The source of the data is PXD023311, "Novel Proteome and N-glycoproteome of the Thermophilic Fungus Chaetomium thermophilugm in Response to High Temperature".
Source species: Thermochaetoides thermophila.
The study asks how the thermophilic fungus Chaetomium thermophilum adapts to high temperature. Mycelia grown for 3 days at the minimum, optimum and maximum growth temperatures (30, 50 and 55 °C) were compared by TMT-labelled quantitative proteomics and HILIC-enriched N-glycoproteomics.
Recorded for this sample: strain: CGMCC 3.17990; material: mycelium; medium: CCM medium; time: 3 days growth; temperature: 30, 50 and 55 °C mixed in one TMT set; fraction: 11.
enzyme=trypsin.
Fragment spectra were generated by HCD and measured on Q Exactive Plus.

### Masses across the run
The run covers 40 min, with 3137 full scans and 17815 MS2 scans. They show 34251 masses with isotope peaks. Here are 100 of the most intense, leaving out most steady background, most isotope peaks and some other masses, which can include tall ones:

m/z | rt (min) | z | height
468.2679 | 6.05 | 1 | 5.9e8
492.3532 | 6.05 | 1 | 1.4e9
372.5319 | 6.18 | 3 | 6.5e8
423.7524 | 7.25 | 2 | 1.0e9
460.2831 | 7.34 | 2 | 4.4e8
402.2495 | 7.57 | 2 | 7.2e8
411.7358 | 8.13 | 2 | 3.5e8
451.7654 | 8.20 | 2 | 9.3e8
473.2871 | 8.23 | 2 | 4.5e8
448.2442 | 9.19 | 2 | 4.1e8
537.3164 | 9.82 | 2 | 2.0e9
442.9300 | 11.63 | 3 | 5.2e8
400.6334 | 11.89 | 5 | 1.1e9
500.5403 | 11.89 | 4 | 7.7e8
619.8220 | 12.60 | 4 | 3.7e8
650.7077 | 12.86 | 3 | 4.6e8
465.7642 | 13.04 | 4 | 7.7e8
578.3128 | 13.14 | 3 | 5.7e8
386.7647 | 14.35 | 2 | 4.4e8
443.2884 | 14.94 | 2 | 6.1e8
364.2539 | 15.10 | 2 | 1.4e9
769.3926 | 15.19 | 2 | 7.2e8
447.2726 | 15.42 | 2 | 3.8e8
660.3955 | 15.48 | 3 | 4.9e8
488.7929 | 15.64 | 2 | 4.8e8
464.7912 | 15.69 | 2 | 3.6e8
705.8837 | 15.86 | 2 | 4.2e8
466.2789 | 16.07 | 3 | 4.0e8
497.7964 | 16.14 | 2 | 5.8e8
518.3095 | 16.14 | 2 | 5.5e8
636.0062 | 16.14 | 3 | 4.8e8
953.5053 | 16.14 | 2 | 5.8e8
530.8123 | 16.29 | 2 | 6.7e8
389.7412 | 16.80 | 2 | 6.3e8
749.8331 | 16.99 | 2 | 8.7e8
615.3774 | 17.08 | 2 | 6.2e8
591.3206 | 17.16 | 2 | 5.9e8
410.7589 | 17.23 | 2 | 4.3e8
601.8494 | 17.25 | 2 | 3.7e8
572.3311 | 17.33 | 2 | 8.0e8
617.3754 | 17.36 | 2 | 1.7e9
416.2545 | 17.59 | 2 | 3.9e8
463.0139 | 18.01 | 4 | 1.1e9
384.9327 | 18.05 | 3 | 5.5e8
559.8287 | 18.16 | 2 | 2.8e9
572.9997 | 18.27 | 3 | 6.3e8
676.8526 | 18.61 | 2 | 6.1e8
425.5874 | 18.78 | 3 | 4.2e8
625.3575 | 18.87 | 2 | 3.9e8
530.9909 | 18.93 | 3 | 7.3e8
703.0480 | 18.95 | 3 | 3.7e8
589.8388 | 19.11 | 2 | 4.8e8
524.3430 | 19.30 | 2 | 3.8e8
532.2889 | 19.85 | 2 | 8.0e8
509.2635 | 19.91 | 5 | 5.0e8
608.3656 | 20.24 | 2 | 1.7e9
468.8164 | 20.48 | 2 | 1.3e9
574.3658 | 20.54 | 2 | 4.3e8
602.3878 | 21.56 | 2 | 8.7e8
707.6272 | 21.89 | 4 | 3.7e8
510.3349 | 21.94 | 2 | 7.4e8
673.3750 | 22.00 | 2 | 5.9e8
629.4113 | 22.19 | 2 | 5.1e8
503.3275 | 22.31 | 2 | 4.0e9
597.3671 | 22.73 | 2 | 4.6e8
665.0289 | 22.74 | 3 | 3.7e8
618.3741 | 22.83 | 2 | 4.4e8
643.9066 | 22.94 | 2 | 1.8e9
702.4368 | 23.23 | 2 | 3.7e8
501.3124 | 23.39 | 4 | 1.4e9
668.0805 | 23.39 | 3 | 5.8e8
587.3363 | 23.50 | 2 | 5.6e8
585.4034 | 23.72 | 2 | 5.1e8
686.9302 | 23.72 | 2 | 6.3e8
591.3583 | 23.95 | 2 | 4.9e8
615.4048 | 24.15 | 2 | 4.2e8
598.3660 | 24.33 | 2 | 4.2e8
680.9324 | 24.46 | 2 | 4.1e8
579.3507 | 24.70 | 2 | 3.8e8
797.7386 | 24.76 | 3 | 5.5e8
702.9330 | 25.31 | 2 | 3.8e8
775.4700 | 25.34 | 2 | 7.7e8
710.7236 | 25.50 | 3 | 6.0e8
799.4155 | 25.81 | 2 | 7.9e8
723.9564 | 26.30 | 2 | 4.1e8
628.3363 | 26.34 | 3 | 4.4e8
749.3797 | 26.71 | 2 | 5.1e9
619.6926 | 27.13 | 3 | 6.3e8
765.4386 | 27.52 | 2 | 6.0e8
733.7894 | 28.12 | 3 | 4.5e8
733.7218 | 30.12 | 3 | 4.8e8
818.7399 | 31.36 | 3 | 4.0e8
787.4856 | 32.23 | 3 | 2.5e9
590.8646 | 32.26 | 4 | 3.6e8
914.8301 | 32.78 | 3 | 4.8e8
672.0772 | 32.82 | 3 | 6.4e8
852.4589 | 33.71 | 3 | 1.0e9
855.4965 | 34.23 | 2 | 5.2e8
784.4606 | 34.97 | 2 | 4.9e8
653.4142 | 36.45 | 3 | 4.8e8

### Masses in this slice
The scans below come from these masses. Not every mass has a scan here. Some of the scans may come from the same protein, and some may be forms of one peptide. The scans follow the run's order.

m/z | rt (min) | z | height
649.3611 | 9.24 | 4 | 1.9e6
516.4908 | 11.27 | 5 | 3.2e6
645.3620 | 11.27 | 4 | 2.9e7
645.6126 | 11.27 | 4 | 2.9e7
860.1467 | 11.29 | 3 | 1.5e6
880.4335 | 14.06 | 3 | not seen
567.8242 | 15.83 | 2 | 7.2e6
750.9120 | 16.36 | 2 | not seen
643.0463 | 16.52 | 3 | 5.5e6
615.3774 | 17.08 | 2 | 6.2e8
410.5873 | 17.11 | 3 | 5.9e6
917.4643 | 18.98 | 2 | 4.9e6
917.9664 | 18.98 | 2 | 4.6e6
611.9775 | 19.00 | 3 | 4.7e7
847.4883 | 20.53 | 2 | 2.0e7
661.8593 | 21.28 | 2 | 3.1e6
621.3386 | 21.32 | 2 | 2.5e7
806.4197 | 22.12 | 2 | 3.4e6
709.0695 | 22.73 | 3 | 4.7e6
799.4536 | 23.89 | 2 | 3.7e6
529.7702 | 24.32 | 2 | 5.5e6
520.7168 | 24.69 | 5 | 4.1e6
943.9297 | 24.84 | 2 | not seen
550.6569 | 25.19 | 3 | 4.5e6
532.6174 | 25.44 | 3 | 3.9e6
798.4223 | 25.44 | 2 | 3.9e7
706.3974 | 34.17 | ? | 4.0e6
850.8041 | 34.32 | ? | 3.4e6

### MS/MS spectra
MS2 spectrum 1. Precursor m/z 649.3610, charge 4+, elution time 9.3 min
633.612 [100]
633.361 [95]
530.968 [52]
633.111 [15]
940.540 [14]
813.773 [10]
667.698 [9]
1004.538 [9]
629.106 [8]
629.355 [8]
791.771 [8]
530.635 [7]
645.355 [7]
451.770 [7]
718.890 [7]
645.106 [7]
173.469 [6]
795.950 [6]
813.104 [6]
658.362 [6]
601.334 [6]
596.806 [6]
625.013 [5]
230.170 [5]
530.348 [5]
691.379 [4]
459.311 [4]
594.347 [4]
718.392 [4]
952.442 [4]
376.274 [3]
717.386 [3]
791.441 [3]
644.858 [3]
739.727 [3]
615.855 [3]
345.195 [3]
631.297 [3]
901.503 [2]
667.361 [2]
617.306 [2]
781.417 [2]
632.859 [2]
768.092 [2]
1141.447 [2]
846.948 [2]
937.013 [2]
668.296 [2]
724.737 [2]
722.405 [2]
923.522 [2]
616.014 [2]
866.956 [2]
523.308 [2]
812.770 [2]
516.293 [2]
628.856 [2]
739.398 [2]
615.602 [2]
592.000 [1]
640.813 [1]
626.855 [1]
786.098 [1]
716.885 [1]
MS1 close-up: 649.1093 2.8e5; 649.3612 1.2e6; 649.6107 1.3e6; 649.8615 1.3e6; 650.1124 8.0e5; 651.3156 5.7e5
Peak identities:
| m/z | ion |
|---|---|
| 376.274 | y1 +K[TMT6plex] |
| 523.308 | y2 +M[Oxidation] |
| 594.347 | y3 +A |
| 722.405 | y4 +Q |
| 1004.538 | y7 +PNA |
| 846.948 | y11(2+) |
| 451.770 | b4(2+) |
| 516.293 | b5(2+) +E |
| 795.950 | b8(2+) +SK[TMT6plex]D |
| 530.968 | b8(3+) |
| 901.503 | b10(2+) +PN |
| 601.334 | b10(3+) |
| 937.013 | b11(2+) +A |
| 625.013 | b11(3+) |
| 667.698 | b12(3+) +Q |
| 691.379 | b13(3+) +A |
| 459.311 | y2-CH4SO |
| 530.348 | y3-CH4SO |
| 940.540 | y7-CH4SO |
| 633.361 | precursor-CH4SO(4+) |
| 644.858 | precursor-H2O(4+) |
| 645.106 | precursor-NH3(4+) |
| 230.170 | tag ion |
| 633.612 | precursor-CH4SO(4+)+i |
| 645.355 | precursor-NH3(4+)+i |
Putative peptide: [TMT6plex]-EAK[TMT6plex]DESK[TMT6plex]DPNAQAM[Oxidation]K[TMT6plex]
Conf.: 99%
From: Eukaryotic translation initiation factor 3 subunit G (TIF35, G0S5V8, Chaetomium thermophilum)

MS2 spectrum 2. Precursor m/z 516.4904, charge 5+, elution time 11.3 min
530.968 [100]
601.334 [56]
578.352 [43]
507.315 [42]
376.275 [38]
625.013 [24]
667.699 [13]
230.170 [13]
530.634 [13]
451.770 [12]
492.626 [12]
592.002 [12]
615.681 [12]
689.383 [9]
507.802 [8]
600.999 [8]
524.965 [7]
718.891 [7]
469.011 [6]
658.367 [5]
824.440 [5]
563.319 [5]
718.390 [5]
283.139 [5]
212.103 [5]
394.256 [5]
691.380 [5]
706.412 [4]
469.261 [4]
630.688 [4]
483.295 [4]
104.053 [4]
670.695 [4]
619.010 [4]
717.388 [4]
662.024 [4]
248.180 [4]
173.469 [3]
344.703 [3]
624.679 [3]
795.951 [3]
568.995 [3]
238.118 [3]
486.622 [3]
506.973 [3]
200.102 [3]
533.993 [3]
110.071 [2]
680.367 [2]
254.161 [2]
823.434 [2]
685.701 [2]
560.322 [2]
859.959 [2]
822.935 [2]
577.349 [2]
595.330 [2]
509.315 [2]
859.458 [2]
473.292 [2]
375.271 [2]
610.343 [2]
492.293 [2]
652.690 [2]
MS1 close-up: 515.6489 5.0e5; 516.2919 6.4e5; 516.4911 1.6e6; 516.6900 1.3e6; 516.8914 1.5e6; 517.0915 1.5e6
Compared with scan 1, the neutral mass is about 16.00 Da lighter. Recurring here: that scan's b4(2+), b8(2+), b8(3+), b10(3+), b11(3+), b12(3+), b13(3+) and y1. Shifted by that mass: that scan's y2 to 507.315, y3 to 578.352, y4 to 706.412.
Peak identities:
| m/z | ion |
|---|---|
| 376.275 | y1 +K[TMT6plex] |
| 507.315 | y2 +M |
| 254.161 | y2(2+) |
| 578.352 | y3 +A |
| 706.412 | y4 +Q |
| 394.256 | b3(2+) +[TMT6plex]-EAK[TMT6plex] |
| 451.770 | b4(2+) +D |
| 492.626 | b7(3+) +ESK[TMT6plex] |
| 795.951 | b8(2+) +D |
| 530.968 | b8(3+) |
| 563.319 | b9(3+) +P |
| 601.334 | b10(3+) +N |
| 625.013 | b11(3+) +A |
| 667.699 | b12(3+) +Q |
| 691.380 | b13(3+) +A |
| 689.383 | y4-NH3 |
| 200.102 | int(AQ) |
| 212.103 | int(PN) |
| 283.139 | int(PNA) |
| 473.292 | int(K[TMT6plex]D) |
| 560.322 | int(SK[TMT6plex]D) |
| 104.053 | Imm-M |
| 230.170 | tag ion |
Putative peptide: [TMT6plex]-EAK[TMT6plex]DESK[TMT6plex]DPNAQAMK[TMT6plex]
Conf.: 99%
From: Eukaryotic translation initiation factor 3 subunit G (TIF35, G0S5V8, Chaetomium thermophilum)

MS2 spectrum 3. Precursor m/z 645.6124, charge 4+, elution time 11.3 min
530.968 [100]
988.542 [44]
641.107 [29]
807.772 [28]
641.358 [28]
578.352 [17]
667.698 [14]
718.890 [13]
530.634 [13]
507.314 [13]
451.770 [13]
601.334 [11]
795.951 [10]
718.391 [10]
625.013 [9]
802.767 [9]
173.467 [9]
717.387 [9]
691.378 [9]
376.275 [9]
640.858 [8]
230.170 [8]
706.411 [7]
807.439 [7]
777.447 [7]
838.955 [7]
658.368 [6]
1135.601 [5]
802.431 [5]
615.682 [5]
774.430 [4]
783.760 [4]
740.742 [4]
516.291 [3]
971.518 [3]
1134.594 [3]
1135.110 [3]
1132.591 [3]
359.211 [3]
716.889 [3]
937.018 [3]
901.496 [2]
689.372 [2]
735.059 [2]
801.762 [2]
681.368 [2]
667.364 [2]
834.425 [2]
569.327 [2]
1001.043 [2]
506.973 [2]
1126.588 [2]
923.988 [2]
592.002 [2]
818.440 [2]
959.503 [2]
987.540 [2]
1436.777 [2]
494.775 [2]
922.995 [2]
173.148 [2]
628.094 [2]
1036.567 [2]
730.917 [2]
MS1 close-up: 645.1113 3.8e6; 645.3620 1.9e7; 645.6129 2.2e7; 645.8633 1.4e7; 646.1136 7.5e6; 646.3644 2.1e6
Peak identities:
| m/z | ion |
|---|---|
| 376.275 | y1 +K[TMT6plex] |
| 507.314 | y2 +M |
| 578.352 | y3 +A |
| 706.411 | y4 +Q |
| 777.447 | y5 +A |
| 988.542 | y7 +PN |
| 494.775 | y7(2+) |
| 730.917 | y9(2+) +K[TMT6plex]D |
| 774.430 | y10(2+) +S |
| 838.955 | y11(2+) +E |
| 740.742 | y14(3+) +AK[TMT6plex]D |
| 359.211 | b1 +[TMT6plex]-E |
| 451.770 | b4(2+) +AK[TMT6plex]D |
| 516.291 | b5(2+) +E |
| 795.951 | b8(2+) +SK[TMT6plex]D |
| 530.968 | b8(3+) |
| 901.496 | b10(2+) +PN |
| 601.334 | b10(3+) |
| 937.018 | b11(2+) +A |
| 625.013 | b11(3+) |
| 1001.043 | b12(2+) +Q |
| 667.698 | b12(3+) |
| 1036.567 | b13(2+) +A |
| 691.378 | b13(3+) |
| 735.059 | b14(3+) +M |
| 971.518 | y7-NH3 |
| 640.858 | precursor-H2O(4+) |
| 641.107 | precursor-NH3(4+) |
| 230.170 | tag ion |
| 641.358 | precursor-NH3(4+)+i |
Putative peptide: [TMT6plex]-EAK[TMT6plex]DESK[TMT6plex]DPNAQAMK[TMT6plex] with an M+1 precursor
Conf.: 99%
From: Eukaryotic translation initiation factor 3 subunit G (TIF35, G0S5V8, Chaetomium thermophilum)

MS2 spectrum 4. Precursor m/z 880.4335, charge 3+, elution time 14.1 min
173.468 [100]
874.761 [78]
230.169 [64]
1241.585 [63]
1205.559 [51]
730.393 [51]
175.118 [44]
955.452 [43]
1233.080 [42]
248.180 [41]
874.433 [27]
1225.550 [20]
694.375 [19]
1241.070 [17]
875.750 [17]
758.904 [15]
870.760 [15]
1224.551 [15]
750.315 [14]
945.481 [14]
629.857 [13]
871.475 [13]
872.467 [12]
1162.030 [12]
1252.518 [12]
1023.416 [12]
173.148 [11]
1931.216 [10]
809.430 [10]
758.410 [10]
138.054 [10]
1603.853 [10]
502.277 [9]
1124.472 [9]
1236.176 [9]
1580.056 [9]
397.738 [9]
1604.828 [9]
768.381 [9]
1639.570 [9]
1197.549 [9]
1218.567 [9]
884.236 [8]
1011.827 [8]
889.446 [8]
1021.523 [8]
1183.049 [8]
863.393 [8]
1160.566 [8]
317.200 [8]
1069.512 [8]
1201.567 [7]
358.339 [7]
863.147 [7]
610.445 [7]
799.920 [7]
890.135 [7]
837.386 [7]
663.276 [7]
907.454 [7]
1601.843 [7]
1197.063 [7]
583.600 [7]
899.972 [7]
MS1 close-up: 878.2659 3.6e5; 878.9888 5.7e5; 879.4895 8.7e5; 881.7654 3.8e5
Peak identities:
| m/z | ion |
|---|---|
| 175.118 | y1 +R |
| 663.276 | y5 |
| 750.315 | y6 +S |
| 863.393 | y7 +L |
| 1023.416 | y8 +C[Carbamidomethyl] |
| 1124.472 | y9 +T |
| 1252.518 | y10 +Q |
| 955.452 | y13(2+) +K[TMT6plex]NE[Carbamidomethyl] |
| 1069.512 | y15(2+) +LD |
| 1162.030 | y17(2+) +GQ |
| 317.200 | b1 +[TMT6plex]-S |
| 502.277 | b3 +GQ |
| 730.393 | b5 +LD |
| 694.375 | b8(2+) +K[TMT6plex]NE[Carbamidomethyl] |
| 758.410 | b9(2+) +Q |
| 945.481 | b12(2+) +TC[Carbamidomethyl]L |
| 1233.080 | b17(2+) |
| 799.920 | b10-H2O(2+) |
| 1224.551 | b17-NH3(2+) |
| 874.433 | precursor-H2O(3+) |
| 874.761 | precursor-NH3(3+) |
| 230.169 | tag ion |
Putative peptide: [TMT6plex]-SGQLDK[TMT6plex]NE[Carbamidomethyl]QTC[Carbamidomethyl]LSNC[Carbamidomethyl]VDR
Conf.: 45%
From: Mitochondrial import inner membrane translocase subunit (CTHT_0023640, G0S506, Chaetomium thermophilum), if the peptide is right

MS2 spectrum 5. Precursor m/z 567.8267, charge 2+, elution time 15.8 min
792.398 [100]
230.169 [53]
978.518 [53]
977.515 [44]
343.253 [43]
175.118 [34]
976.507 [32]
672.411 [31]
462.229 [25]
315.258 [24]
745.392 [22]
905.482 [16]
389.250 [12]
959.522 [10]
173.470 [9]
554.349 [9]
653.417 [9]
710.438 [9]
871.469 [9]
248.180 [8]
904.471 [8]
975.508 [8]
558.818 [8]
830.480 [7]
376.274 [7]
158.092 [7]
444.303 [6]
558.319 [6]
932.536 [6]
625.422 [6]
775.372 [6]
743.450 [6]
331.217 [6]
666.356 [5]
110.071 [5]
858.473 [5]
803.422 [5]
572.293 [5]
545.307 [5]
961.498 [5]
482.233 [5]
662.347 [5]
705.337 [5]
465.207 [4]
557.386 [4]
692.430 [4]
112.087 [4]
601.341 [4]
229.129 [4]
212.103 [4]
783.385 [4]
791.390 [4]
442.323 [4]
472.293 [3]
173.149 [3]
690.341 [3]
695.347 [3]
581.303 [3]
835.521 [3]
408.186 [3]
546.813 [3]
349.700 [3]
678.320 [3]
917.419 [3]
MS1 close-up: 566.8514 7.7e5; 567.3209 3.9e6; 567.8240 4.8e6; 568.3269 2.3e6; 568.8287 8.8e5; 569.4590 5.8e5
Peak identities:
| m/z | ion |
|---|---|
| 175.118 | y1 +R |
| 462.229 | y4 +ASE |
| 690.341 | y6 +LD |
| 803.422 | y7 +I |
| 331.217 | b1 +[TMT6plex]-T |
| 444.303 | b2 +I |
| 557.386 | b3 +L |
| 672.411 | b4 +D |
| 743.450 | b5 +A |
| 830.480 | b6 +S |
| 959.522 | b7 +E |
| 158.092 | y1-NH3 |
| 558.319 | precursor-H2O(2+) |
| 112.087 | Imm-R-NH3 |
| 230.169 | tag ion |
| 558.818 | precursor-H2O(2+)+i |
Putative peptide: [TMT6plex]-TILDASER with an M+1 precursor
Conf.: 90%
From: Short-chain dehydrogenase/reductase 3 (CTHT_0053510, G0SDZ1, Chaetomium thermophilum)

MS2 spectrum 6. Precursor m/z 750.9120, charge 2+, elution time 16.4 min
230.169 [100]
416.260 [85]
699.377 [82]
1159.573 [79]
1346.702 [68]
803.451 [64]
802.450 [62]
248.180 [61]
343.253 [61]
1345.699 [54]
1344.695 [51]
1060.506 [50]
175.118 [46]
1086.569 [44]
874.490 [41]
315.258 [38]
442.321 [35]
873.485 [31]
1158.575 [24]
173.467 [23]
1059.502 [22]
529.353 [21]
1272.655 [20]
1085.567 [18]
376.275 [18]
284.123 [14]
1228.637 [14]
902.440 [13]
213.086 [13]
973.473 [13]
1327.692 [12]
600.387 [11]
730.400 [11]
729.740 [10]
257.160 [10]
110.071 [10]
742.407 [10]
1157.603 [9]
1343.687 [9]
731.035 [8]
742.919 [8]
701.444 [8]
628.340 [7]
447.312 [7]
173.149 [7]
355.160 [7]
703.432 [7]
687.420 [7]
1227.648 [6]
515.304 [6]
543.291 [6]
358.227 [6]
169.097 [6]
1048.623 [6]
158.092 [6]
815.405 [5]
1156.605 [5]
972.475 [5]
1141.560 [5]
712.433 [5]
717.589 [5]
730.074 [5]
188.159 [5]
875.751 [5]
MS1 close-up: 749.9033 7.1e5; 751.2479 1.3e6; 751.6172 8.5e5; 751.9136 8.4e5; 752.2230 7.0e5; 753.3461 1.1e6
Peak identities:
| m/z | ion |
|---|---|
| 175.118 | y1 +R |
| 416.260 | y4 +AAV |
| 628.340 | y6 +PD |
| 699.377 | y7 +A |
| 972.475 | y10 +ASD |
| 1059.502 | y11 +S |
| 1158.575 | y12 +V |
| 343.253 | b1 +[TMT6plex]-I |
| 442.321 | b2 +V |
| 529.353 | b3 +S |
| 600.387 | b4 +A |
| 687.420 | b5 +S |
| 802.450 | b6 +D |
| 873.485 | b7 +A |
| 1085.567 | b9 +PD |
| 1156.605 | b10 +A |
| 1227.648 | b11 +A |
| 158.092 | y1-NH3 |
| 257.160 | y2-NH3 |
| 315.258 | a1 |
| 742.407 | precursor-NH3(2+) |
| 284.123 | int(DAP) |
| 355.160 | int(APDA) |
| 230.169 | tag ion |
| 803.451 | b6+i |
Putative peptide: [TMT6plex]-IVSASDAPDAAVR
Conf.: 99%
From: RAD50-interacting protein 1 (CTHT_0016280, G0S279, Chaetomium thermophilum)

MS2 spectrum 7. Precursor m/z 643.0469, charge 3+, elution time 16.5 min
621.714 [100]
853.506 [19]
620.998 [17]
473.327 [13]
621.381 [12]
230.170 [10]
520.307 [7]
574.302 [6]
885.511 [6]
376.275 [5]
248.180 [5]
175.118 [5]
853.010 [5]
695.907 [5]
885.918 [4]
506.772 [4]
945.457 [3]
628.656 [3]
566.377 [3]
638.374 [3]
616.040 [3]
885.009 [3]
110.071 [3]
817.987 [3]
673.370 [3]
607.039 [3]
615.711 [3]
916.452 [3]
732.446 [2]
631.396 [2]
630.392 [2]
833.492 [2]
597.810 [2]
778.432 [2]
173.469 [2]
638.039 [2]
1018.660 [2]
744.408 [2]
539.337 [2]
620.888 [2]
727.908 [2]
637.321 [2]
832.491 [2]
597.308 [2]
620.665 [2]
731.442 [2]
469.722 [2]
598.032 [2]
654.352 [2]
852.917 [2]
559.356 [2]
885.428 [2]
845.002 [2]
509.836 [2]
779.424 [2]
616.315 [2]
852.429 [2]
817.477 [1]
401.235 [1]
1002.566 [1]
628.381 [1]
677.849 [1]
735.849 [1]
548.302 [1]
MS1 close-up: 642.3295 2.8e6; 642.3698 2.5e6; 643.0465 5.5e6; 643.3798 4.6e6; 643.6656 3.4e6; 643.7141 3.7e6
Peak identities:
| m/z | ion |
|---|---|
| 376.275 | y1 +K[TMT6plex] |
| 473.327 | y2 +P |
| 1018.660 | y5 +STK[TMT6plex] |
| 509.836 | y5(2+) |
| 566.377 | y6(2+) +L |
| 401.235 | b2 +[TMT6plex]-GN |
| 548.302 | b3 +F |
| 727.908 | b9(2+) |
| 520.307 | a3 |
| 621.714 | precursor-CH4SO(3+) |
| 230.170 | tag ion |
Putative peptide: [TMT6plex]-GNFM[Oxidation]TLSTK[TMT6plex]PK[TMT6plex]
Conf.: 90%
From: Uncharacterized protein (CTHT_0057500, G0SCJ9, Chaetomium thermophilum)

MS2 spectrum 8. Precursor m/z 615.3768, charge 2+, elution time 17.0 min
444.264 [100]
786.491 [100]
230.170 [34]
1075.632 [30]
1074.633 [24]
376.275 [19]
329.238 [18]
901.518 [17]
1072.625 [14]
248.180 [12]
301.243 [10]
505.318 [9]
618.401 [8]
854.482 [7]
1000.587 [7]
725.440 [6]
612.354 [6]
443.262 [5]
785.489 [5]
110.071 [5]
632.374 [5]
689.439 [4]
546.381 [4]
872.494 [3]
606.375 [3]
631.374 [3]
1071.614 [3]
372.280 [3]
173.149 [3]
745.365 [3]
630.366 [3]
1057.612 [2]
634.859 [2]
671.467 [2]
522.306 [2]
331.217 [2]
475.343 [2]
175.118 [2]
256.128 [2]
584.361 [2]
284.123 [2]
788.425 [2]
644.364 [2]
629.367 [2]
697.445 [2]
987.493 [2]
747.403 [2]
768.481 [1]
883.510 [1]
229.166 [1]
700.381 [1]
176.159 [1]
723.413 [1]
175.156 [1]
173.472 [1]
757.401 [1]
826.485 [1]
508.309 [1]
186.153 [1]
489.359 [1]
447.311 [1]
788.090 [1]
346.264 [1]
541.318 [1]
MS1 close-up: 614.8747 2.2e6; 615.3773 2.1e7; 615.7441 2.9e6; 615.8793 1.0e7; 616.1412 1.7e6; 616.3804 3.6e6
Peak identities:
| m/z | ion |
|---|---|
| 376.275 | y1 +K[TMT6plex] |
| 505.318 | y2 +E |
| 618.401 | y3 +L |
| 689.439 | y4 +A |
| 786.491 | y5 +P |
| 901.518 | y6 +D |
| 329.238 | b1 +[TMT6plex]-V |
| 444.264 | b2 +D |
| 541.318 | b3 +P |
| 612.354 | b4 +A |
| 725.440 | b5 +L |
| 854.482 | b6 +E |
| 768.481 | y5-H2O |
| 883.510 | y6-H2O |
| 301.243 | a1 |
| 584.361 | a4 |
| 697.445 | a5 |
| 826.485 | a6 |
| 606.375 | precursor-H2O(2+) |
| 284.123 | int(DPA) |
| 230.170 | tag ion |
Putative peptide: [TMT6plex]-VDPALEK[TMT6plex]
Conf.: 99%
From: 40S ribosomal protein S8 (CTHT_0005360, G0RY45, Chaetomium thermophilum)

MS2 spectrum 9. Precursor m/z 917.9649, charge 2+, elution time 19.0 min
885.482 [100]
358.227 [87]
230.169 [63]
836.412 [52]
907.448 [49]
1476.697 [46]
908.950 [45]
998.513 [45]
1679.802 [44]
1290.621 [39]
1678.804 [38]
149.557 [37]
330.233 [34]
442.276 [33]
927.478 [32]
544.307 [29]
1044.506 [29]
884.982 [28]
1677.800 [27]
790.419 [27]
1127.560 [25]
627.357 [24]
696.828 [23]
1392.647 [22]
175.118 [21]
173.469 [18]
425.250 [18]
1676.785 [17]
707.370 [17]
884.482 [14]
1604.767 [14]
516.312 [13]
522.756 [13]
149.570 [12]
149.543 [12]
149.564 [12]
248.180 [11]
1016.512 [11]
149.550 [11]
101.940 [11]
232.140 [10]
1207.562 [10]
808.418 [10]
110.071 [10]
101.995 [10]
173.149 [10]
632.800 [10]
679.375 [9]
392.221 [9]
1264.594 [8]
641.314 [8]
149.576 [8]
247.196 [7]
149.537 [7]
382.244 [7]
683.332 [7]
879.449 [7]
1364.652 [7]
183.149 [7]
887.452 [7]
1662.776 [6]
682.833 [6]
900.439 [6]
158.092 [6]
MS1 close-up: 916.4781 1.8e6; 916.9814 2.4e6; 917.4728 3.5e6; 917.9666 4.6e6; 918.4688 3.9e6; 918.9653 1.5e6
Peak identities:
| m/z | ion |
|---|---|
| 175.118 | y1 +R |
| 232.140 | y2 +G |
| 442.276 | y4 +PL |
| 627.357 | y6 +GQ |
| 790.419 | y7 +Y |
| 927.478 | y8 +H |
| 998.513 | y9 +A |
| 1127.560 | y10 +E |
| 1290.621 | y11 +Y |
| 1476.697 | y12 +W |
| 358.227 | b1 +[TMT6plex]-Q |
| 544.307 | b2 +W |
| 707.370 | b3 +Y |
| 836.412 | b4 +E |
| 907.448 | b5 +A |
| 1044.506 | b6 +H |
| 522.756 | b6(2+) |
| 1207.562 | b7 +Y |
| 1264.594 | b8 +G |
| 632.800 | b8(2+) |
| 1392.647 | b9 +Q |
| 696.828 | b9(2+) |
| 158.092 | y1-NH3 |
| 425.250 | y4-NH3 |
| 330.233 | a1 |
| 516.312 | a2 |
| 679.375 | a3 |
| 808.418 | a4 |
| 879.449 | a5 |
| 1016.512 | a6 |
| 1364.652 | a9 |
| 908.950 | precursor-NH3(2+) |
| 110.071 | Imm-H |
| 230.169 | tag ion |
Putative peptide: [TMT6plex]-QWYEAHYGQPLGR with an M+1 precursor
Conf.: 99%
From: 40S ribosomal protein S8 (CTHT_0005360, G0RY45, Chaetomium thermophilum)

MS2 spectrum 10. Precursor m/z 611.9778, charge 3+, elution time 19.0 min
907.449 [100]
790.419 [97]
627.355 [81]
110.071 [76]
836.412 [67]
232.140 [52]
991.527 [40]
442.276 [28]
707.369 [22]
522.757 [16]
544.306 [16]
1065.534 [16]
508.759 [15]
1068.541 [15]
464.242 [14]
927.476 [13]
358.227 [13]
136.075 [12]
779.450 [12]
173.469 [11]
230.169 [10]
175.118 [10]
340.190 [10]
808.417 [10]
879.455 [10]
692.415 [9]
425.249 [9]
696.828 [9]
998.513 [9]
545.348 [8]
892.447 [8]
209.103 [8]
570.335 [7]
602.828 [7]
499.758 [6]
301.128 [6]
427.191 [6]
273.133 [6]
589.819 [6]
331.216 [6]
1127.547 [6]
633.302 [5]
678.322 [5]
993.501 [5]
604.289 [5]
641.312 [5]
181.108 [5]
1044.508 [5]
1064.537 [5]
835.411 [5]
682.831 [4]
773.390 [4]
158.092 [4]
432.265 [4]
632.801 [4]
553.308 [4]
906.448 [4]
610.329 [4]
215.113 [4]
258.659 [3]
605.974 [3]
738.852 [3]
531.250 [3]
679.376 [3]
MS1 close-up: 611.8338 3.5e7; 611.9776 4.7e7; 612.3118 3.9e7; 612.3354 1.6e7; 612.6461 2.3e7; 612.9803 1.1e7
Peak identities:
| m/z | ion |
|---|---|
| 175.118 | y1 +R |
| 232.140 | y2 +G |
| 442.276 | y4 +PL |
| 570.335 | y5 +Q |
| 627.355 | y6 +G |
| 790.419 | y7 +Y |
| 927.476 | y8 +H |
| 464.242 | y8(2+) |
| 998.513 | y9 +A |
| 499.758 | y9(2+) |
| 1127.547 | y10 +E |
| 738.852 | y12(2+) +WY |
| 358.227 | b1 +[TMT6plex]-Q |
| 544.306 | b2 +W |
| 707.369 | b3 +Y |
| 836.412 | b4 +E |
| 907.449 | b5 +A |
| 1044.508 | b6 +H |
| 522.757 | b6(2+) |
| 604.289 | b7(2+) +Y |
| 632.801 | b8(2+) +G |
| 696.828 | b9(2+) +Q |
| 158.092 | y1-NH3 |
| 215.113 | y2-NH3 |
| 425.249 | y4-NH3 |
| 553.308 | y5-NH3 |
| 610.329 | y6-NH3 |
| 773.390 | y7-NH3 |
| 679.376 | a3 |
| 808.417 | a4 |
| 879.455 | a5 |
| 605.974 | precursor-H2O(3+) |
| 181.108 | int(AH-CO) |
| 209.103 | int(AH) |
| 273.133 | int(HY-CO) |
| 301.128 | int(HY) |
| 110.071 | Imm-H |
| 136.075 | Imm-Y |
| 230.169 | tag ion |
| 633.302 | b8(2+)+i |
Putative peptide: [TMT6plex]-QWYEAHYGQPLGR
Conf.: 99%
From: 40S ribosomal protein S8 (CTHT_0005360, G0RY45, Chaetomium thermophilum)
Likely co-fragmented peptide: [TMT6plex]-TTIFSPDGR [z=2] - b2 432.265, y5 531.250, b3 545.348, y6 678.322, b4 692.415, b5 779.450, y8 892.447, b7 991.527

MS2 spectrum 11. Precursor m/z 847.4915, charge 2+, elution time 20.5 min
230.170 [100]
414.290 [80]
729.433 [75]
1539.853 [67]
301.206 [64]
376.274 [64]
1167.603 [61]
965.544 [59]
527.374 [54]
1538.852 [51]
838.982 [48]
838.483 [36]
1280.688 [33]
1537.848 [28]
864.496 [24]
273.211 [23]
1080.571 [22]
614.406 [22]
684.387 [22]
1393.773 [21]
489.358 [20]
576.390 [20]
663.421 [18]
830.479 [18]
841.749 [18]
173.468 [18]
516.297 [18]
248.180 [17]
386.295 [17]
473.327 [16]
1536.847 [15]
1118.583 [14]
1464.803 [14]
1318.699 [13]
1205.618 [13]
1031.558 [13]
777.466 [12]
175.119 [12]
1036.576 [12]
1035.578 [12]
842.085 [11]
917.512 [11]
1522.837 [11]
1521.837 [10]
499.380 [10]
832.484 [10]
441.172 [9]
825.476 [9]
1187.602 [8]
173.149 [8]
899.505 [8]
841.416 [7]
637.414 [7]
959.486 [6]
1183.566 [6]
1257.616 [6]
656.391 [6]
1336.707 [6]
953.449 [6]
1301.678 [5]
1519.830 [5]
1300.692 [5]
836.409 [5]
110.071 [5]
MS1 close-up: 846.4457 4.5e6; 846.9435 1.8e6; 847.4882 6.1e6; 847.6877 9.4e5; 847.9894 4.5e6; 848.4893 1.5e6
Peak identities:
| m/z | ion |
|---|---|
| 376.274 | y1 +K[TMT6plex] |
| 489.358 | y2 +L |
| 576.390 | y3 +S |
| 663.421 | y4 +S |
| 777.466 | y5 +N |
| 864.496 | y6 +S |
| 965.544 | y7 +T |
| 1080.571 | y8 +D |
| 1167.603 | y9 +S |
| 1280.688 | y10 +L |
| 1393.773 | y11 +L |
| 301.206 | b1 +[TMT6plex]-A |
| 414.290 | b2 +L |
| 527.374 | b3 +L |
| 614.406 | b4 +S |
| 729.433 | b5 +D |
| 830.479 | b6 +T |
| 917.512 | b7 +S |
| 1031.558 | b8 +N |
| 1118.583 | b9 +S |
| 1205.618 | b10 +S |
| 1318.699 | b11 +L |
| 899.505 | b7-H2O |
| 1187.602 | b10-H2O |
| 1300.692 | b11-H2O |
| 1301.678 | b11-NH3 |
| 273.211 | a1 |
| 386.295 | a2 |
| 499.380 | a3 |
| 838.483 | precursor-H2O(2+) |
| 838.982 | precursor-NH3(2+) |
| 230.170 | tag ion |
Putative peptide: [TMT6plex]-ALLSDTSNSSLK[TMT6plex]
Conf.: 99%
From: NAD(P)-binding domain-containing protein (CTHT_0031900, G0S4W4, Chaetomium thermophilum)

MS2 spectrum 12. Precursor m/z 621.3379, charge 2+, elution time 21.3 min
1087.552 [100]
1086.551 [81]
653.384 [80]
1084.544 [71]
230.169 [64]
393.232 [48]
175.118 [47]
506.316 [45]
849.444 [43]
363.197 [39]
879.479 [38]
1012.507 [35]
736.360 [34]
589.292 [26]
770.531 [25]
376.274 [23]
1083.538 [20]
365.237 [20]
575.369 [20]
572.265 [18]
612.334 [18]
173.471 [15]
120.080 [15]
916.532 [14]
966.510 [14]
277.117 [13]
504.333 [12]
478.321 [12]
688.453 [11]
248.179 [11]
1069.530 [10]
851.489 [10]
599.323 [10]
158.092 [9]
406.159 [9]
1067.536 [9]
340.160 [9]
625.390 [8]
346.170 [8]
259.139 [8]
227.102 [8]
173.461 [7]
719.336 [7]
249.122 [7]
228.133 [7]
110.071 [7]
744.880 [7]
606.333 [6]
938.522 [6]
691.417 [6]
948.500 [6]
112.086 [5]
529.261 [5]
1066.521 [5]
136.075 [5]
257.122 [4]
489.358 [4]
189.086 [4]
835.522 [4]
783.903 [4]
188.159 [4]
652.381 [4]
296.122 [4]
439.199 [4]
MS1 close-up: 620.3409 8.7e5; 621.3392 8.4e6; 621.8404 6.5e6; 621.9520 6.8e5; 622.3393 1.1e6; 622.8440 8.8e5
Peak identities:
| m/z | ion |
|---|---|
| 175.118 | y1 +R |
| 363.197 | y3 +ST |
| 589.292 | y5 +PE |
| 736.360 | y6 +F |
| 849.444 | y7 +I |
| 393.232 | b1 +[TMT6plex]-Y |
| 506.316 | b2 +I |
| 653.384 | b3 +F |
| 879.479 | b5 +PE |
| 966.510 | b6 +S |
| 158.092 | y1-NH3 |
| 259.139 | y2-NH3 |
| 346.170 | y3-NH3 |
| 572.265 | y5-NH3 |
| 719.336 | y6-NH3 |
| 948.500 | b6-H2O |
| 365.237 | a1 |
| 478.321 | a2 |
| 625.390 | a3 |
| 851.489 | a5 |
| 612.334 | precursor-H2O(2+) |
| 189.086 | int(ST) |
| 227.102 | int(PE) |
| 112.086 | Imm-R-NH3 |
| 120.080 | Imm-F |
| 136.075 | Imm-Y |
| 230.169 | tag ion |
Putative peptide: [TMT6plex]-YIFPESTR
Conf.: 99%
From: Putative heat shock protein (CTHT_0008010, G0RZX9, Chaetomium thermophilum)

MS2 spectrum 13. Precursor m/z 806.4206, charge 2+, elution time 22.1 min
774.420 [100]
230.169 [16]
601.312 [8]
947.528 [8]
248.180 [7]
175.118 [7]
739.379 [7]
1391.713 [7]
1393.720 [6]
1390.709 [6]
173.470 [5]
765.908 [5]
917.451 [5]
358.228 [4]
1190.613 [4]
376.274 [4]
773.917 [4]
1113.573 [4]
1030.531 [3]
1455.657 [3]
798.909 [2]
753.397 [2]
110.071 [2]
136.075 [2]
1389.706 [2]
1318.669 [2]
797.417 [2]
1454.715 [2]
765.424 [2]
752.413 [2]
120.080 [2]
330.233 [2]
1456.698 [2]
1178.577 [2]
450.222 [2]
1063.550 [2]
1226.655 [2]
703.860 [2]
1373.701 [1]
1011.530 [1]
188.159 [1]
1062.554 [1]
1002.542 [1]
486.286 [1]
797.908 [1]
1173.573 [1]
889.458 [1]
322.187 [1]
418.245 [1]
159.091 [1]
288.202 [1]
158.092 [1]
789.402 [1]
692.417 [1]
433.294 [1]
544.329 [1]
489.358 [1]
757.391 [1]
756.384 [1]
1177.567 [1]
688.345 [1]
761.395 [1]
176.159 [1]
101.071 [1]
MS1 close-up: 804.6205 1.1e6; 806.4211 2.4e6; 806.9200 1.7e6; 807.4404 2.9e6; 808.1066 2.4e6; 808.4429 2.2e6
Peak identities:
| m/z | ion |
|---|---|
| 175.118 | y1 +R |
| 322.187 | y2 +F |
| 1011.530 | y8 |
| 358.228 | b1 +[TMT6plex]-Q |
| 486.286 | b2 +Q |
| 601.312 | b3 +D |
| 688.345 | b4 +S |
| 917.451 | b6 +TQ |
| 1030.531 | b7 +L |
| 1177.567 | b8 +M[Oxidation] |
| 158.092 | y1-NH3 |
| 418.245 | y3-NH3 |
| 947.528 | y8-CH4SO |
| 1062.554 | y9-CH4SO |
| 1190.613 | y10-CH4SO |
| 1113.573 | b8-CH4SO |
| 1226.655 | b9-CH4SO |
| 330.233 | a1 |
| 889.458 | a6 |
| 1002.542 | a7 |
| 774.420 | precursor-CH4SO(2+) |
| 797.417 | precursor-H2O(2+) |
| 797.908 | precursor-NH3(2+) |
| 101.071 | Imm-Q |
| 120.080 | Imm-F |
| 230.169 | tag ion |
| 1063.550 | y9-CH4SO+i |
Putative peptide: [TMT6plex]-QQDSTQLM[Oxidation]LFR
Conf.: 99%
From: Fumarylacetoacetase-like C-terminal domain-containing protein (CTHT_0056680, G0SCC0, Chaetomium thermophilum)

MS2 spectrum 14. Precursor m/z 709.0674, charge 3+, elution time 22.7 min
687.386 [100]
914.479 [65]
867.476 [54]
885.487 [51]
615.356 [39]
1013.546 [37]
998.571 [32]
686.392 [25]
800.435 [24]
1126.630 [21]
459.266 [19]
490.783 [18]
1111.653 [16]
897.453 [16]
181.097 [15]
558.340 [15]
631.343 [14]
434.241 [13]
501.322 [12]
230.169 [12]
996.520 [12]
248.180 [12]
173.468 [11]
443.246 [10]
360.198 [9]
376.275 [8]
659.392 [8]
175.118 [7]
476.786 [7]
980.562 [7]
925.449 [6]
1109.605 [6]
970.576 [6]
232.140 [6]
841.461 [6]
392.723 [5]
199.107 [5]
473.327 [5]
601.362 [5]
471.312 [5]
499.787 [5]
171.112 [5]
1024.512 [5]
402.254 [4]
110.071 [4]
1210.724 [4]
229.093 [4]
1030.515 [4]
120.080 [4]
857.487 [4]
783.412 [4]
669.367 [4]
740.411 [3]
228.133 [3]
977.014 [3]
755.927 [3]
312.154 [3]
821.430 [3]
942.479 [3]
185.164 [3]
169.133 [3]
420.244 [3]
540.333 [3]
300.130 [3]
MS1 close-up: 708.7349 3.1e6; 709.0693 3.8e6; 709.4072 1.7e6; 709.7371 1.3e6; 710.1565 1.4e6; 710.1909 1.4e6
Peak identities:
| m/z | ion |
|---|---|
| 175.118 | y1 +R |
| 232.140 | y2 +G |
| 360.198 | y3 +Q |
| 459.266 | y4 +V |
| 615.356 | y6 +GV |
| 686.392 | y7 +A |
| 800.435 | y8 +N |
| 914.479 | y9 +N |
| 1013.546 | y10 +V |
| 1126.630 | y11 +L |
| 402.254 | b2 +[TMT6plex]-AT |
| 501.322 | b3 +V |
| 558.340 | b4 +G |
| 687.386 | b5 +E |
| 885.487 | b7 +PT |
| 998.571 | b8 +I |
| 1111.653 | b9 +L |
| 1210.724 | b10 +V |
| 783.412 | y8-NH3 |
| 897.453 | y9-NH3 |
| 996.520 | y10-NH3 |
| 1109.605 | y11-NH3 |
| 540.333 | b4-H2O |
| 867.476 | b7-H2O |
| 980.562 | b8-H2O |
| 473.327 | a3 |
| 659.392 | a5 |
| 857.487 | a7 |
| 970.576 | a8 |
| 171.112 | int(PT-CO) |
| 181.097 | int(PT-H2O) |
| 199.107 | int(PT) |
| 228.133 | int(VQ) |
| 229.093 | int(NN) |
| 300.130 | int(NNA) |
| 230.169 | tag ion |
Putative peptide: [TMT6plex]-ATVGEPTILVNNAGVVQGR with an M+1 precursor
Conf.: 99%
From: Short-chain dehydrogenase/reductase 3 (CTHT_0053510, G0SDZ1, Chaetomium thermophilum)

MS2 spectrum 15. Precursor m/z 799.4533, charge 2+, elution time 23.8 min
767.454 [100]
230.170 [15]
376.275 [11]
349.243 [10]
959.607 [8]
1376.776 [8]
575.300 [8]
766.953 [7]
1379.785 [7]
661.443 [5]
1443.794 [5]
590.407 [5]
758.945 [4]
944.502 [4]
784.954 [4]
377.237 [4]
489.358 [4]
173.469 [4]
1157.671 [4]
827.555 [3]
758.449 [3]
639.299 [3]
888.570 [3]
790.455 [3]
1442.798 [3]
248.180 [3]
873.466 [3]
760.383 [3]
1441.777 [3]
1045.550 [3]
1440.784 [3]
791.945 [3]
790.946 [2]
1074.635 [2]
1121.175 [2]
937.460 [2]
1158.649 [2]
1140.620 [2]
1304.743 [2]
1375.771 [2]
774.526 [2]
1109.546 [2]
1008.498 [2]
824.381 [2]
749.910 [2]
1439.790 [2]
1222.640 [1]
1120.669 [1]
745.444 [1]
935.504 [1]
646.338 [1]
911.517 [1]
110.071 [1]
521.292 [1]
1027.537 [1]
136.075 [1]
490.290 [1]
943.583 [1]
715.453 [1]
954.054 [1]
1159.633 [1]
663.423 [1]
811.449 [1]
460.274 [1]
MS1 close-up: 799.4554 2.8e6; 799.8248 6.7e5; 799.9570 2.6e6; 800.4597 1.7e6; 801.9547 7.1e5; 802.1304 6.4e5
Peak identities:
| m/z | ion |
|---|---|
| 376.275 | y1 +K[TMT6plex] |
| 489.358 | y2 +I |
| 590.407 | y3 +T |
| 661.443 | y4 +A |
| 774.526 | y5 +L |
| 888.570 | y6 +N |
| 959.607 | y7 +A |
| 1074.635 | y8 +D |
| 377.237 | b1 +[TMT6plex]-F |
| 639.299 | b3 +M[Oxidation]D |
| 824.381 | b5 +AN |
| 937.460 | b6 +L |
| 1008.498 | b7 +A |
| 1109.546 | b8 +T |
| 1222.640 | b9 +I |
| 1157.671 | y9-CH4SO |
| 460.274 | b2-CH4SO |
| 575.300 | b3-CH4SO |
| 646.338 | b4-CH4SO |
| 760.383 | b5-CH4SO |
| 873.466 | b6-CH4SO |
| 944.502 | b7-CH4SO |
| 1045.550 | b8-CH4SO |
| 349.243 | a1 |
| 767.454 | precursor-CH4SO(2+) |
| 790.455 | precursor-H2O(2+) |
| 790.946 | precursor-NH3(2+) |
| 230.170 | tag ion |
Putative peptide: [TMT6plex]-FM[Oxidation]DANLATIK[TMT6plex]
Conf.: 99%
From: Mitochondrial import inner membrane translocase subunit (CTHT_0023640, G0S506, Chaetomium thermophilum)

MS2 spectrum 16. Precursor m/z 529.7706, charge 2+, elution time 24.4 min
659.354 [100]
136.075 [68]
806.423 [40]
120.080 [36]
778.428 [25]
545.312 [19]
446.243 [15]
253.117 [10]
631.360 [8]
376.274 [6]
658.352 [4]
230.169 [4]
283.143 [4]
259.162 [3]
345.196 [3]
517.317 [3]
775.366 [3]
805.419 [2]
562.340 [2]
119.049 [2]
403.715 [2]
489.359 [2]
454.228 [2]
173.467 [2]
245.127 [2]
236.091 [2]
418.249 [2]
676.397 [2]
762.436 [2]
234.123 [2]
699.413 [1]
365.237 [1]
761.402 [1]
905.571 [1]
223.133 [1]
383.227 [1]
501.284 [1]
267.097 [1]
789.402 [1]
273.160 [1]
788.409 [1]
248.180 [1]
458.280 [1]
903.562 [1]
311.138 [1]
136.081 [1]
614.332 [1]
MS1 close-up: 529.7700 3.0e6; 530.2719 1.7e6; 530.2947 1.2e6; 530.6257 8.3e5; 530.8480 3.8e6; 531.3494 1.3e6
Peak identities:
| m/z | ion |
|---|---|
| 253.117 | y2 +YA |
| 345.196 | b1 +[TMT6plex]-D |
| 446.243 | b2 +T |
| 545.312 | b3 +V |
| 659.354 | b4 +N |
| 806.423 | b5 +F |
| 788.409 | b5-H2O |
| 789.402 | b5-NH3 |
| 418.249 | a2 |
| 517.317 | a3 |
| 631.360 | a4 |
| 778.428 | a5 |
| 283.143 | int(FY-CO) |
| 311.138 | int(FY) |
| 120.080 | Imm-F |
| 136.075 | Imm-Y |
| 230.169 | tag ion |
Putative peptide: [TMT6plex]-DTVNFYA
Conf.: 95%
From: 26S proteasome regulatory subunit 6A (CTHT_0034780, G0S6F9, Chaetomium thermophilum)

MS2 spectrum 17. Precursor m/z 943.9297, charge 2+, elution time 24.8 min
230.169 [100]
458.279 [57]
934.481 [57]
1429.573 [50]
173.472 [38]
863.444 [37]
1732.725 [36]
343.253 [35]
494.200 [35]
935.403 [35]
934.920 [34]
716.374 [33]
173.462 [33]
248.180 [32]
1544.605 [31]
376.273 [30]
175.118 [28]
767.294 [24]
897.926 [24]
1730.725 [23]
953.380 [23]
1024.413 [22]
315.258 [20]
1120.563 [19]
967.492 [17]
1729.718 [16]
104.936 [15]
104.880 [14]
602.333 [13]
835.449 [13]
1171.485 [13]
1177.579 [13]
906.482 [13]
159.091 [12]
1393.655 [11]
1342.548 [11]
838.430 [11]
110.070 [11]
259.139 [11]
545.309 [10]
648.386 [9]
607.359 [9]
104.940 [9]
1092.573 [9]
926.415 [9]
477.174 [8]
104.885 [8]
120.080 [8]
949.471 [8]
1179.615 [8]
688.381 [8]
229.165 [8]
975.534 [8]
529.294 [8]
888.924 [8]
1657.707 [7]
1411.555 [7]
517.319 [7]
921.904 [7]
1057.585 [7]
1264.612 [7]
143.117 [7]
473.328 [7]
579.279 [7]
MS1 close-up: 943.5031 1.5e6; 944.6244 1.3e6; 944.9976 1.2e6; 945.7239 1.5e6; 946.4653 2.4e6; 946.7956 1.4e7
Peak identities: no assignments
Putative peptide: no confident match

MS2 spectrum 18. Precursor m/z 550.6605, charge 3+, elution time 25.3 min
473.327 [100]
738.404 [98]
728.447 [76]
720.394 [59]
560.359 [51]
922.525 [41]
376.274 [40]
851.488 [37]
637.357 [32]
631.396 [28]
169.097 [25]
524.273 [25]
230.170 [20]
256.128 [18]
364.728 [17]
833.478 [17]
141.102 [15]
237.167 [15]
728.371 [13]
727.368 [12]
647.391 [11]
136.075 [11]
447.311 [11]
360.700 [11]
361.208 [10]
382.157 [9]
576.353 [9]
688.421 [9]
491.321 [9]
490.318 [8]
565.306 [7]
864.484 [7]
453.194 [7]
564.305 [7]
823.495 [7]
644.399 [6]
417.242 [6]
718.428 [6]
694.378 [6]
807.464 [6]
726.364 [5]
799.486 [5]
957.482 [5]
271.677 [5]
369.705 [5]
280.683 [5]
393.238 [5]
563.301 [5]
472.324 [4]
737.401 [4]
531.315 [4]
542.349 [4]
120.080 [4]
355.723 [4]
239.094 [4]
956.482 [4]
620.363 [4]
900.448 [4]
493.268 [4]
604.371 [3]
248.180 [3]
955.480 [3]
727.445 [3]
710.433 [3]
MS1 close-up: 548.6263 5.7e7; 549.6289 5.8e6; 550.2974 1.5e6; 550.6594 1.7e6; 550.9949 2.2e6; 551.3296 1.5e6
Peak identities:
| m/z | ion |
|---|---|
| 376.274 | y1 +K[TMT6plex] |
| 473.327 | y2 +P |
| 237.167 | y2(2+) |
| 560.359 | y3 +S |
| 280.683 | y3(2+) |
| 631.396 | y4 +A |
| 728.447 | y5 +P |
| 364.728 | y5(2+) |
| 799.486 | y6 +A |
| 361.208 | b1 +[TMT6plex]-M |
| 524.273 | b2 +Y |
| 637.357 | b3 +I |
| 738.404 | b4 +T |
| 851.488 | b5 +I |
| 922.525 | b6 +A |
| 542.349 | y3-H2O |
| 271.677 | y3-H2O(2+) |
| 710.433 | y5-H2O |
| 355.723 | y5-H2O(2+) |
| 720.394 | b4-H2O |
| 833.478 | b5-H2O |
| 823.495 | a5 |
| 141.102 | int(AP-CO) |
| 169.097 | int(AP) |
| 256.128 | int(PAS) |
| 136.075 | Imm-Y |
| 230.170 | tag ion |
Putative peptide: [TMT6plex]-MYITIAPASPK[TMT6plex]
Conf.: 99%
From: NAD(P)-binding domain-containing protein (CTHT_0031900, G0S4W4, Chaetomium thermophilum)

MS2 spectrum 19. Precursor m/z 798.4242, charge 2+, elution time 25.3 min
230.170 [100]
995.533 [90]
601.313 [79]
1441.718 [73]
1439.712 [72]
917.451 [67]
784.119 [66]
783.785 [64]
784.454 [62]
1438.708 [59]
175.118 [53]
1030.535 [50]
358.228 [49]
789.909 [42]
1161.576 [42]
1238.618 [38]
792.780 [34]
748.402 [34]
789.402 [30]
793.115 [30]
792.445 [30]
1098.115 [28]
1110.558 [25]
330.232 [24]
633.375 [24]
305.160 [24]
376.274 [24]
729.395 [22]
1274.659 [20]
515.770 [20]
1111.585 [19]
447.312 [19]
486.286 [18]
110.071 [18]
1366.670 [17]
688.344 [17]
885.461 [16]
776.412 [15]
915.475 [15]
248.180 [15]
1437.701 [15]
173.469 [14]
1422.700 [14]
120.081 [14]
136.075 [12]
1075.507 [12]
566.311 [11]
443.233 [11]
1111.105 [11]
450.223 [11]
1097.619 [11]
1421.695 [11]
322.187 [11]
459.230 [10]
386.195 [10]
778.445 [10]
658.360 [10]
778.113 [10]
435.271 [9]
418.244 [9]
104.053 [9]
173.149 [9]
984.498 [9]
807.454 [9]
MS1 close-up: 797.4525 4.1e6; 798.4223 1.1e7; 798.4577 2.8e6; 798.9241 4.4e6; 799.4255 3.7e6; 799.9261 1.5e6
Against scan 13, the neutral mass is about 15.99 Da lighter. Recurring here: that scan's b1, b2, b3, b4, b6, b7, y1 and y2. Shifted by that mass: that scan's b8 to 1161.576, y8 to 995.533.
Peak identities:
| m/z | ion |
|---|---|
| 175.118 | y1 +R |
| 322.187 | y2 +F |
| 435.271 | y3 +L |
| 566.311 | y4 +M |
| 807.454 | y6 +QL |
| 995.533 | y8 +ST |
| 1110.558 | y9 +D |
| 1238.618 | y10 +Q |
| 358.228 | b1 +[TMT6plex]-Q |
| 486.286 | b2 +Q |
| 601.313 | b3 +D |
| 688.344 | b4 +S |
| 917.451 | b6 +TQ |
| 1030.535 | b7 +L |
| 1161.576 | b8 +M |
| 1274.659 | b9 +L |
| 305.160 | y2-NH3 |
| 418.244 | y3-NH3 |
| 330.232 | a1 |
| 789.909 | precursor-NH3(2+) |
| 104.053 | Imm-M |
| 120.081 | Imm-F |
| 230.170 | tag ion |
Putative peptide: [TMT6plex]-QQDSTQLMLFR
Conf.: 99%
From: Fumarylacetoacetase-like C-terminal domain-containing protein (CTHT_0056680, G0SCC0, Chaetomium thermophilum)

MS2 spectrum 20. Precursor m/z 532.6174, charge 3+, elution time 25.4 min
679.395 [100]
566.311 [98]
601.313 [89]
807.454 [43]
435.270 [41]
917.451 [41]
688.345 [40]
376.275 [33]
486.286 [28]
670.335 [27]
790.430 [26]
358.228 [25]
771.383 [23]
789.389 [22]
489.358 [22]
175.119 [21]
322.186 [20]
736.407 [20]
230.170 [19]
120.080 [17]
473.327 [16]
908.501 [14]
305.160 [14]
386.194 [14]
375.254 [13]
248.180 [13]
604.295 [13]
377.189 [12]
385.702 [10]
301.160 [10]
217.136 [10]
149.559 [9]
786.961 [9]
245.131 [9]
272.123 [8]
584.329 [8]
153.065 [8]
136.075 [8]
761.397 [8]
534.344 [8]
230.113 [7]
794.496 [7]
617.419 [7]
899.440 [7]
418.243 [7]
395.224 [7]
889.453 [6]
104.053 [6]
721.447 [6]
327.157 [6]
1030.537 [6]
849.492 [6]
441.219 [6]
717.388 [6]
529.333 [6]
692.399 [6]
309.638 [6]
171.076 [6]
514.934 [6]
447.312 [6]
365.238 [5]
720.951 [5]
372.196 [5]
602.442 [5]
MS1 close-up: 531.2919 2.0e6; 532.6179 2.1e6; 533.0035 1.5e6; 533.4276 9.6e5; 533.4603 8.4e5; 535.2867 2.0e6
Same neutral mass as scan 19, in a different charge state and at about the same time. The peaks in common include scan 19's b4, b6, b7, y1, y2, y3, y4 and y6.
Peak identities:
| m/z | ion |
|---|---|
| 175.119 | y1 +R |
| 322.186 | y2 +F |
| 435.270 | y3 +L |
| 566.311 | y4 +M |
| 679.395 | y5 +L |
| 807.454 | y6 +Q |
| 908.501 | y7 +T |
| 358.228 | b1 +[TMT6plex]-Q |
| 486.286 | b2 +Q |
| 601.313 | b3 +D |
| 688.345 | b4 +S |
| 789.389 | b5 +T |
| 917.451 | b6 +Q |
| 1030.537 | b7 +L |
| 305.160 | y2-NH3 |
| 418.243 | y3-NH3 |
| 790.430 | y6-NH3 |
| 670.335 | b4-H2O |
| 771.383 | b5-H2O |
| 899.440 | b6-H2O |
| 761.397 | a5 |
| 889.453 | a6 |
| 217.136 | int(LM-CO) |
| 230.113 | int(TQ) |
| 245.131 | int(LM) |
| 104.053 | Imm-M |
| 120.080 | Imm-F |
| 230.170 | tag ion |
Putative peptide: [TMT6plex]-QQDSTQLMLFR
Conf.: 99%
From: Fumarylacetoacetase-like C-terminal domain-containing protein (CTHT_0056680, G0SCC0, Chaetomium thermophilum)

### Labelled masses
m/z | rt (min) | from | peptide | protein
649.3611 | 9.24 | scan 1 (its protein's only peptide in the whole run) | [TMT6plex]-EAK[TMT6plex]DESK[TMT6plex]DPNAQAM[Oxidation]K[TMT6plex] | TIF35 (rests on one peptide)
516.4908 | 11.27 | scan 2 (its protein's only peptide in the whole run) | [TMT6plex]-EAK[TMT6plex]DESK[TMT6plex]DPNAQAMK[TMT6plex] | TIF35 (rests on one peptide)
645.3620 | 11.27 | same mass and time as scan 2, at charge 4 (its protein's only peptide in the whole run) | [TMT6plex]-EAK[TMT6plex]DESK[TMT6plex]DPNAQAMK[TMT6plex] | TIF35 (rests on one peptide)
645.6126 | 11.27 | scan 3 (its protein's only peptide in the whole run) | [TMT6plex]-EAK[TMT6plex]DESK[TMT6plex]DPNAQAMK[TMT6plex] with an M+1 precursor | TIF35 (rests on one peptide)
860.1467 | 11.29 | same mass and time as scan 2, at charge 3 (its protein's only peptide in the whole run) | [TMT6plex]-EAK[TMT6plex]DESK[TMT6plex]DPNAQAMK[TMT6plex] | TIF35 (rests on one peptide)
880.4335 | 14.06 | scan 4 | [TMT6plex]-SGQLDK[TMT6plex]NE[Carbamidomethyl]QTC[Carbamidomethyl]LSNC[Carbamidomethyl]VDR (only a guess) | Mitochondrial import inner membrane translocase subunit (G0S506), if the peptide is right
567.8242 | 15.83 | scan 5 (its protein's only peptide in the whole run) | [TMT6plex]-TILDASER with an M+1 precursor | Short-chain dehydrogenase/reductase 3 (G0SDZ1) (rests on one peptide)
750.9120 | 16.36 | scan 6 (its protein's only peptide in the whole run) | [TMT6plex]-IVSASDAPDAAVR | RAD50-interacting protein 1 (G0S279) (rests on one peptide)
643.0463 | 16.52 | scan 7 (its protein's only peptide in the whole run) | [TMT6plex]-GNFM[Oxidation]TLSTK[TMT6plex]PK[TMT6plex] | Uncharacterized protein (G0SCJ9) (rests on one peptide)
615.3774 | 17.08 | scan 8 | [TMT6plex]-VDPALEK[TMT6plex] | 40S ribosomal protein S8 (G0RY45)
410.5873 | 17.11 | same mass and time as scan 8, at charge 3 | [TMT6plex]-VDPALEK[TMT6plex] | 40S ribosomal protein S8 (G0RY45)
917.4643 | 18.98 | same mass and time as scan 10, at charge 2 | [TMT6plex]-QWYEAHYGQPLGR | 40S ribosomal protein S8 (G0RY45)
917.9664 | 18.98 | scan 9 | [TMT6plex]-QWYEAHYGQPLGR with an M+1 precursor | 40S ribosomal protein S8 (G0RY45)
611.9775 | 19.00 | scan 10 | [TMT6plex]-QWYEAHYGQPLGR | 40S ribosomal protein S8 (G0RY45)
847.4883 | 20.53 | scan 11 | [TMT6plex]-ALLSDTSNSSLK[TMT6plex] | NAD(P)-binding domain-containing protein (G0S4W4)
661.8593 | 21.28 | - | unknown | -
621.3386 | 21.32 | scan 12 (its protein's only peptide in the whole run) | [TMT6plex]-YIFPESTR | Putative heat shock protein (G0RZX9) (rests on one peptide)
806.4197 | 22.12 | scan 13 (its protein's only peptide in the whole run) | [TMT6plex]-QQDSTQLM[Oxidation]LFR | Fumarylacetoacetase-like C-terminal domain-containing protein (G0SCC0) (rests on one peptide)
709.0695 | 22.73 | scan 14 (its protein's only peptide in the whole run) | [TMT6plex]-ATVGEPTILVNNAGVVQGR with an M+1 precursor | Short-chain dehydrogenase/reductase 3 (G0SDZ1) (rests on one peptide)
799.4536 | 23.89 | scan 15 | [TMT6plex]-FM[Oxidation]DANLATIK[TMT6plex] | Mitochondrial import inner membrane translocase subunit (G0S506)
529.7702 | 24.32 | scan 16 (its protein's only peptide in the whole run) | [TMT6plex]-DTVNFYA | 26S proteasome regulatory subunit 6A (G0S6F9) (rests on one peptide)
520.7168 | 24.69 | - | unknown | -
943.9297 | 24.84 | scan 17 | unknown | -
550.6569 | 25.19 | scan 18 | [TMT6plex]-MYITIAPASPK[TMT6plex] | NAD(P)-binding domain-containing protein (G0S4W4)
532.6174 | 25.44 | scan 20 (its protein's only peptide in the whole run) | [TMT6plex]-QQDSTQLMLFR | Fumarylacetoacetase-like C-terminal domain-containing protein (G0SCC0) (rests on one peptide)
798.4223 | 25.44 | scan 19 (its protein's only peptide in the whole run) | [TMT6plex]-QQDSTQLMLFR | Fumarylacetoacetase-like C-terminal domain-containing protein (G0SCC0) (rests on one peptide)
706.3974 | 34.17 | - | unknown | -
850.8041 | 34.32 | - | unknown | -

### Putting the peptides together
- Scans 5 and 14: 2 peptides of Short-chain dehydrogenase/reductase 3 (CTHT_0053510, G0SDZ1, Chaetomium thermophilum). These scans cover residues 157-183 of its 378 residues.
- Scans 8, 9 and 10: 2 peptides of 40S ribosomal protein S8 (CTHT_0005360, G0RY45, Chaetomium thermophilum). These scans cover residues 111-123 and 156-162 of its 202 residues.
- Scans 11 and 18: 2 peptides of NAD(P)-binding domain-containing protein (CTHT_0031900, G0S4W4, Chaetomium thermophilum). These scans cover residues 1-11 and 19-30 of its 302 residues.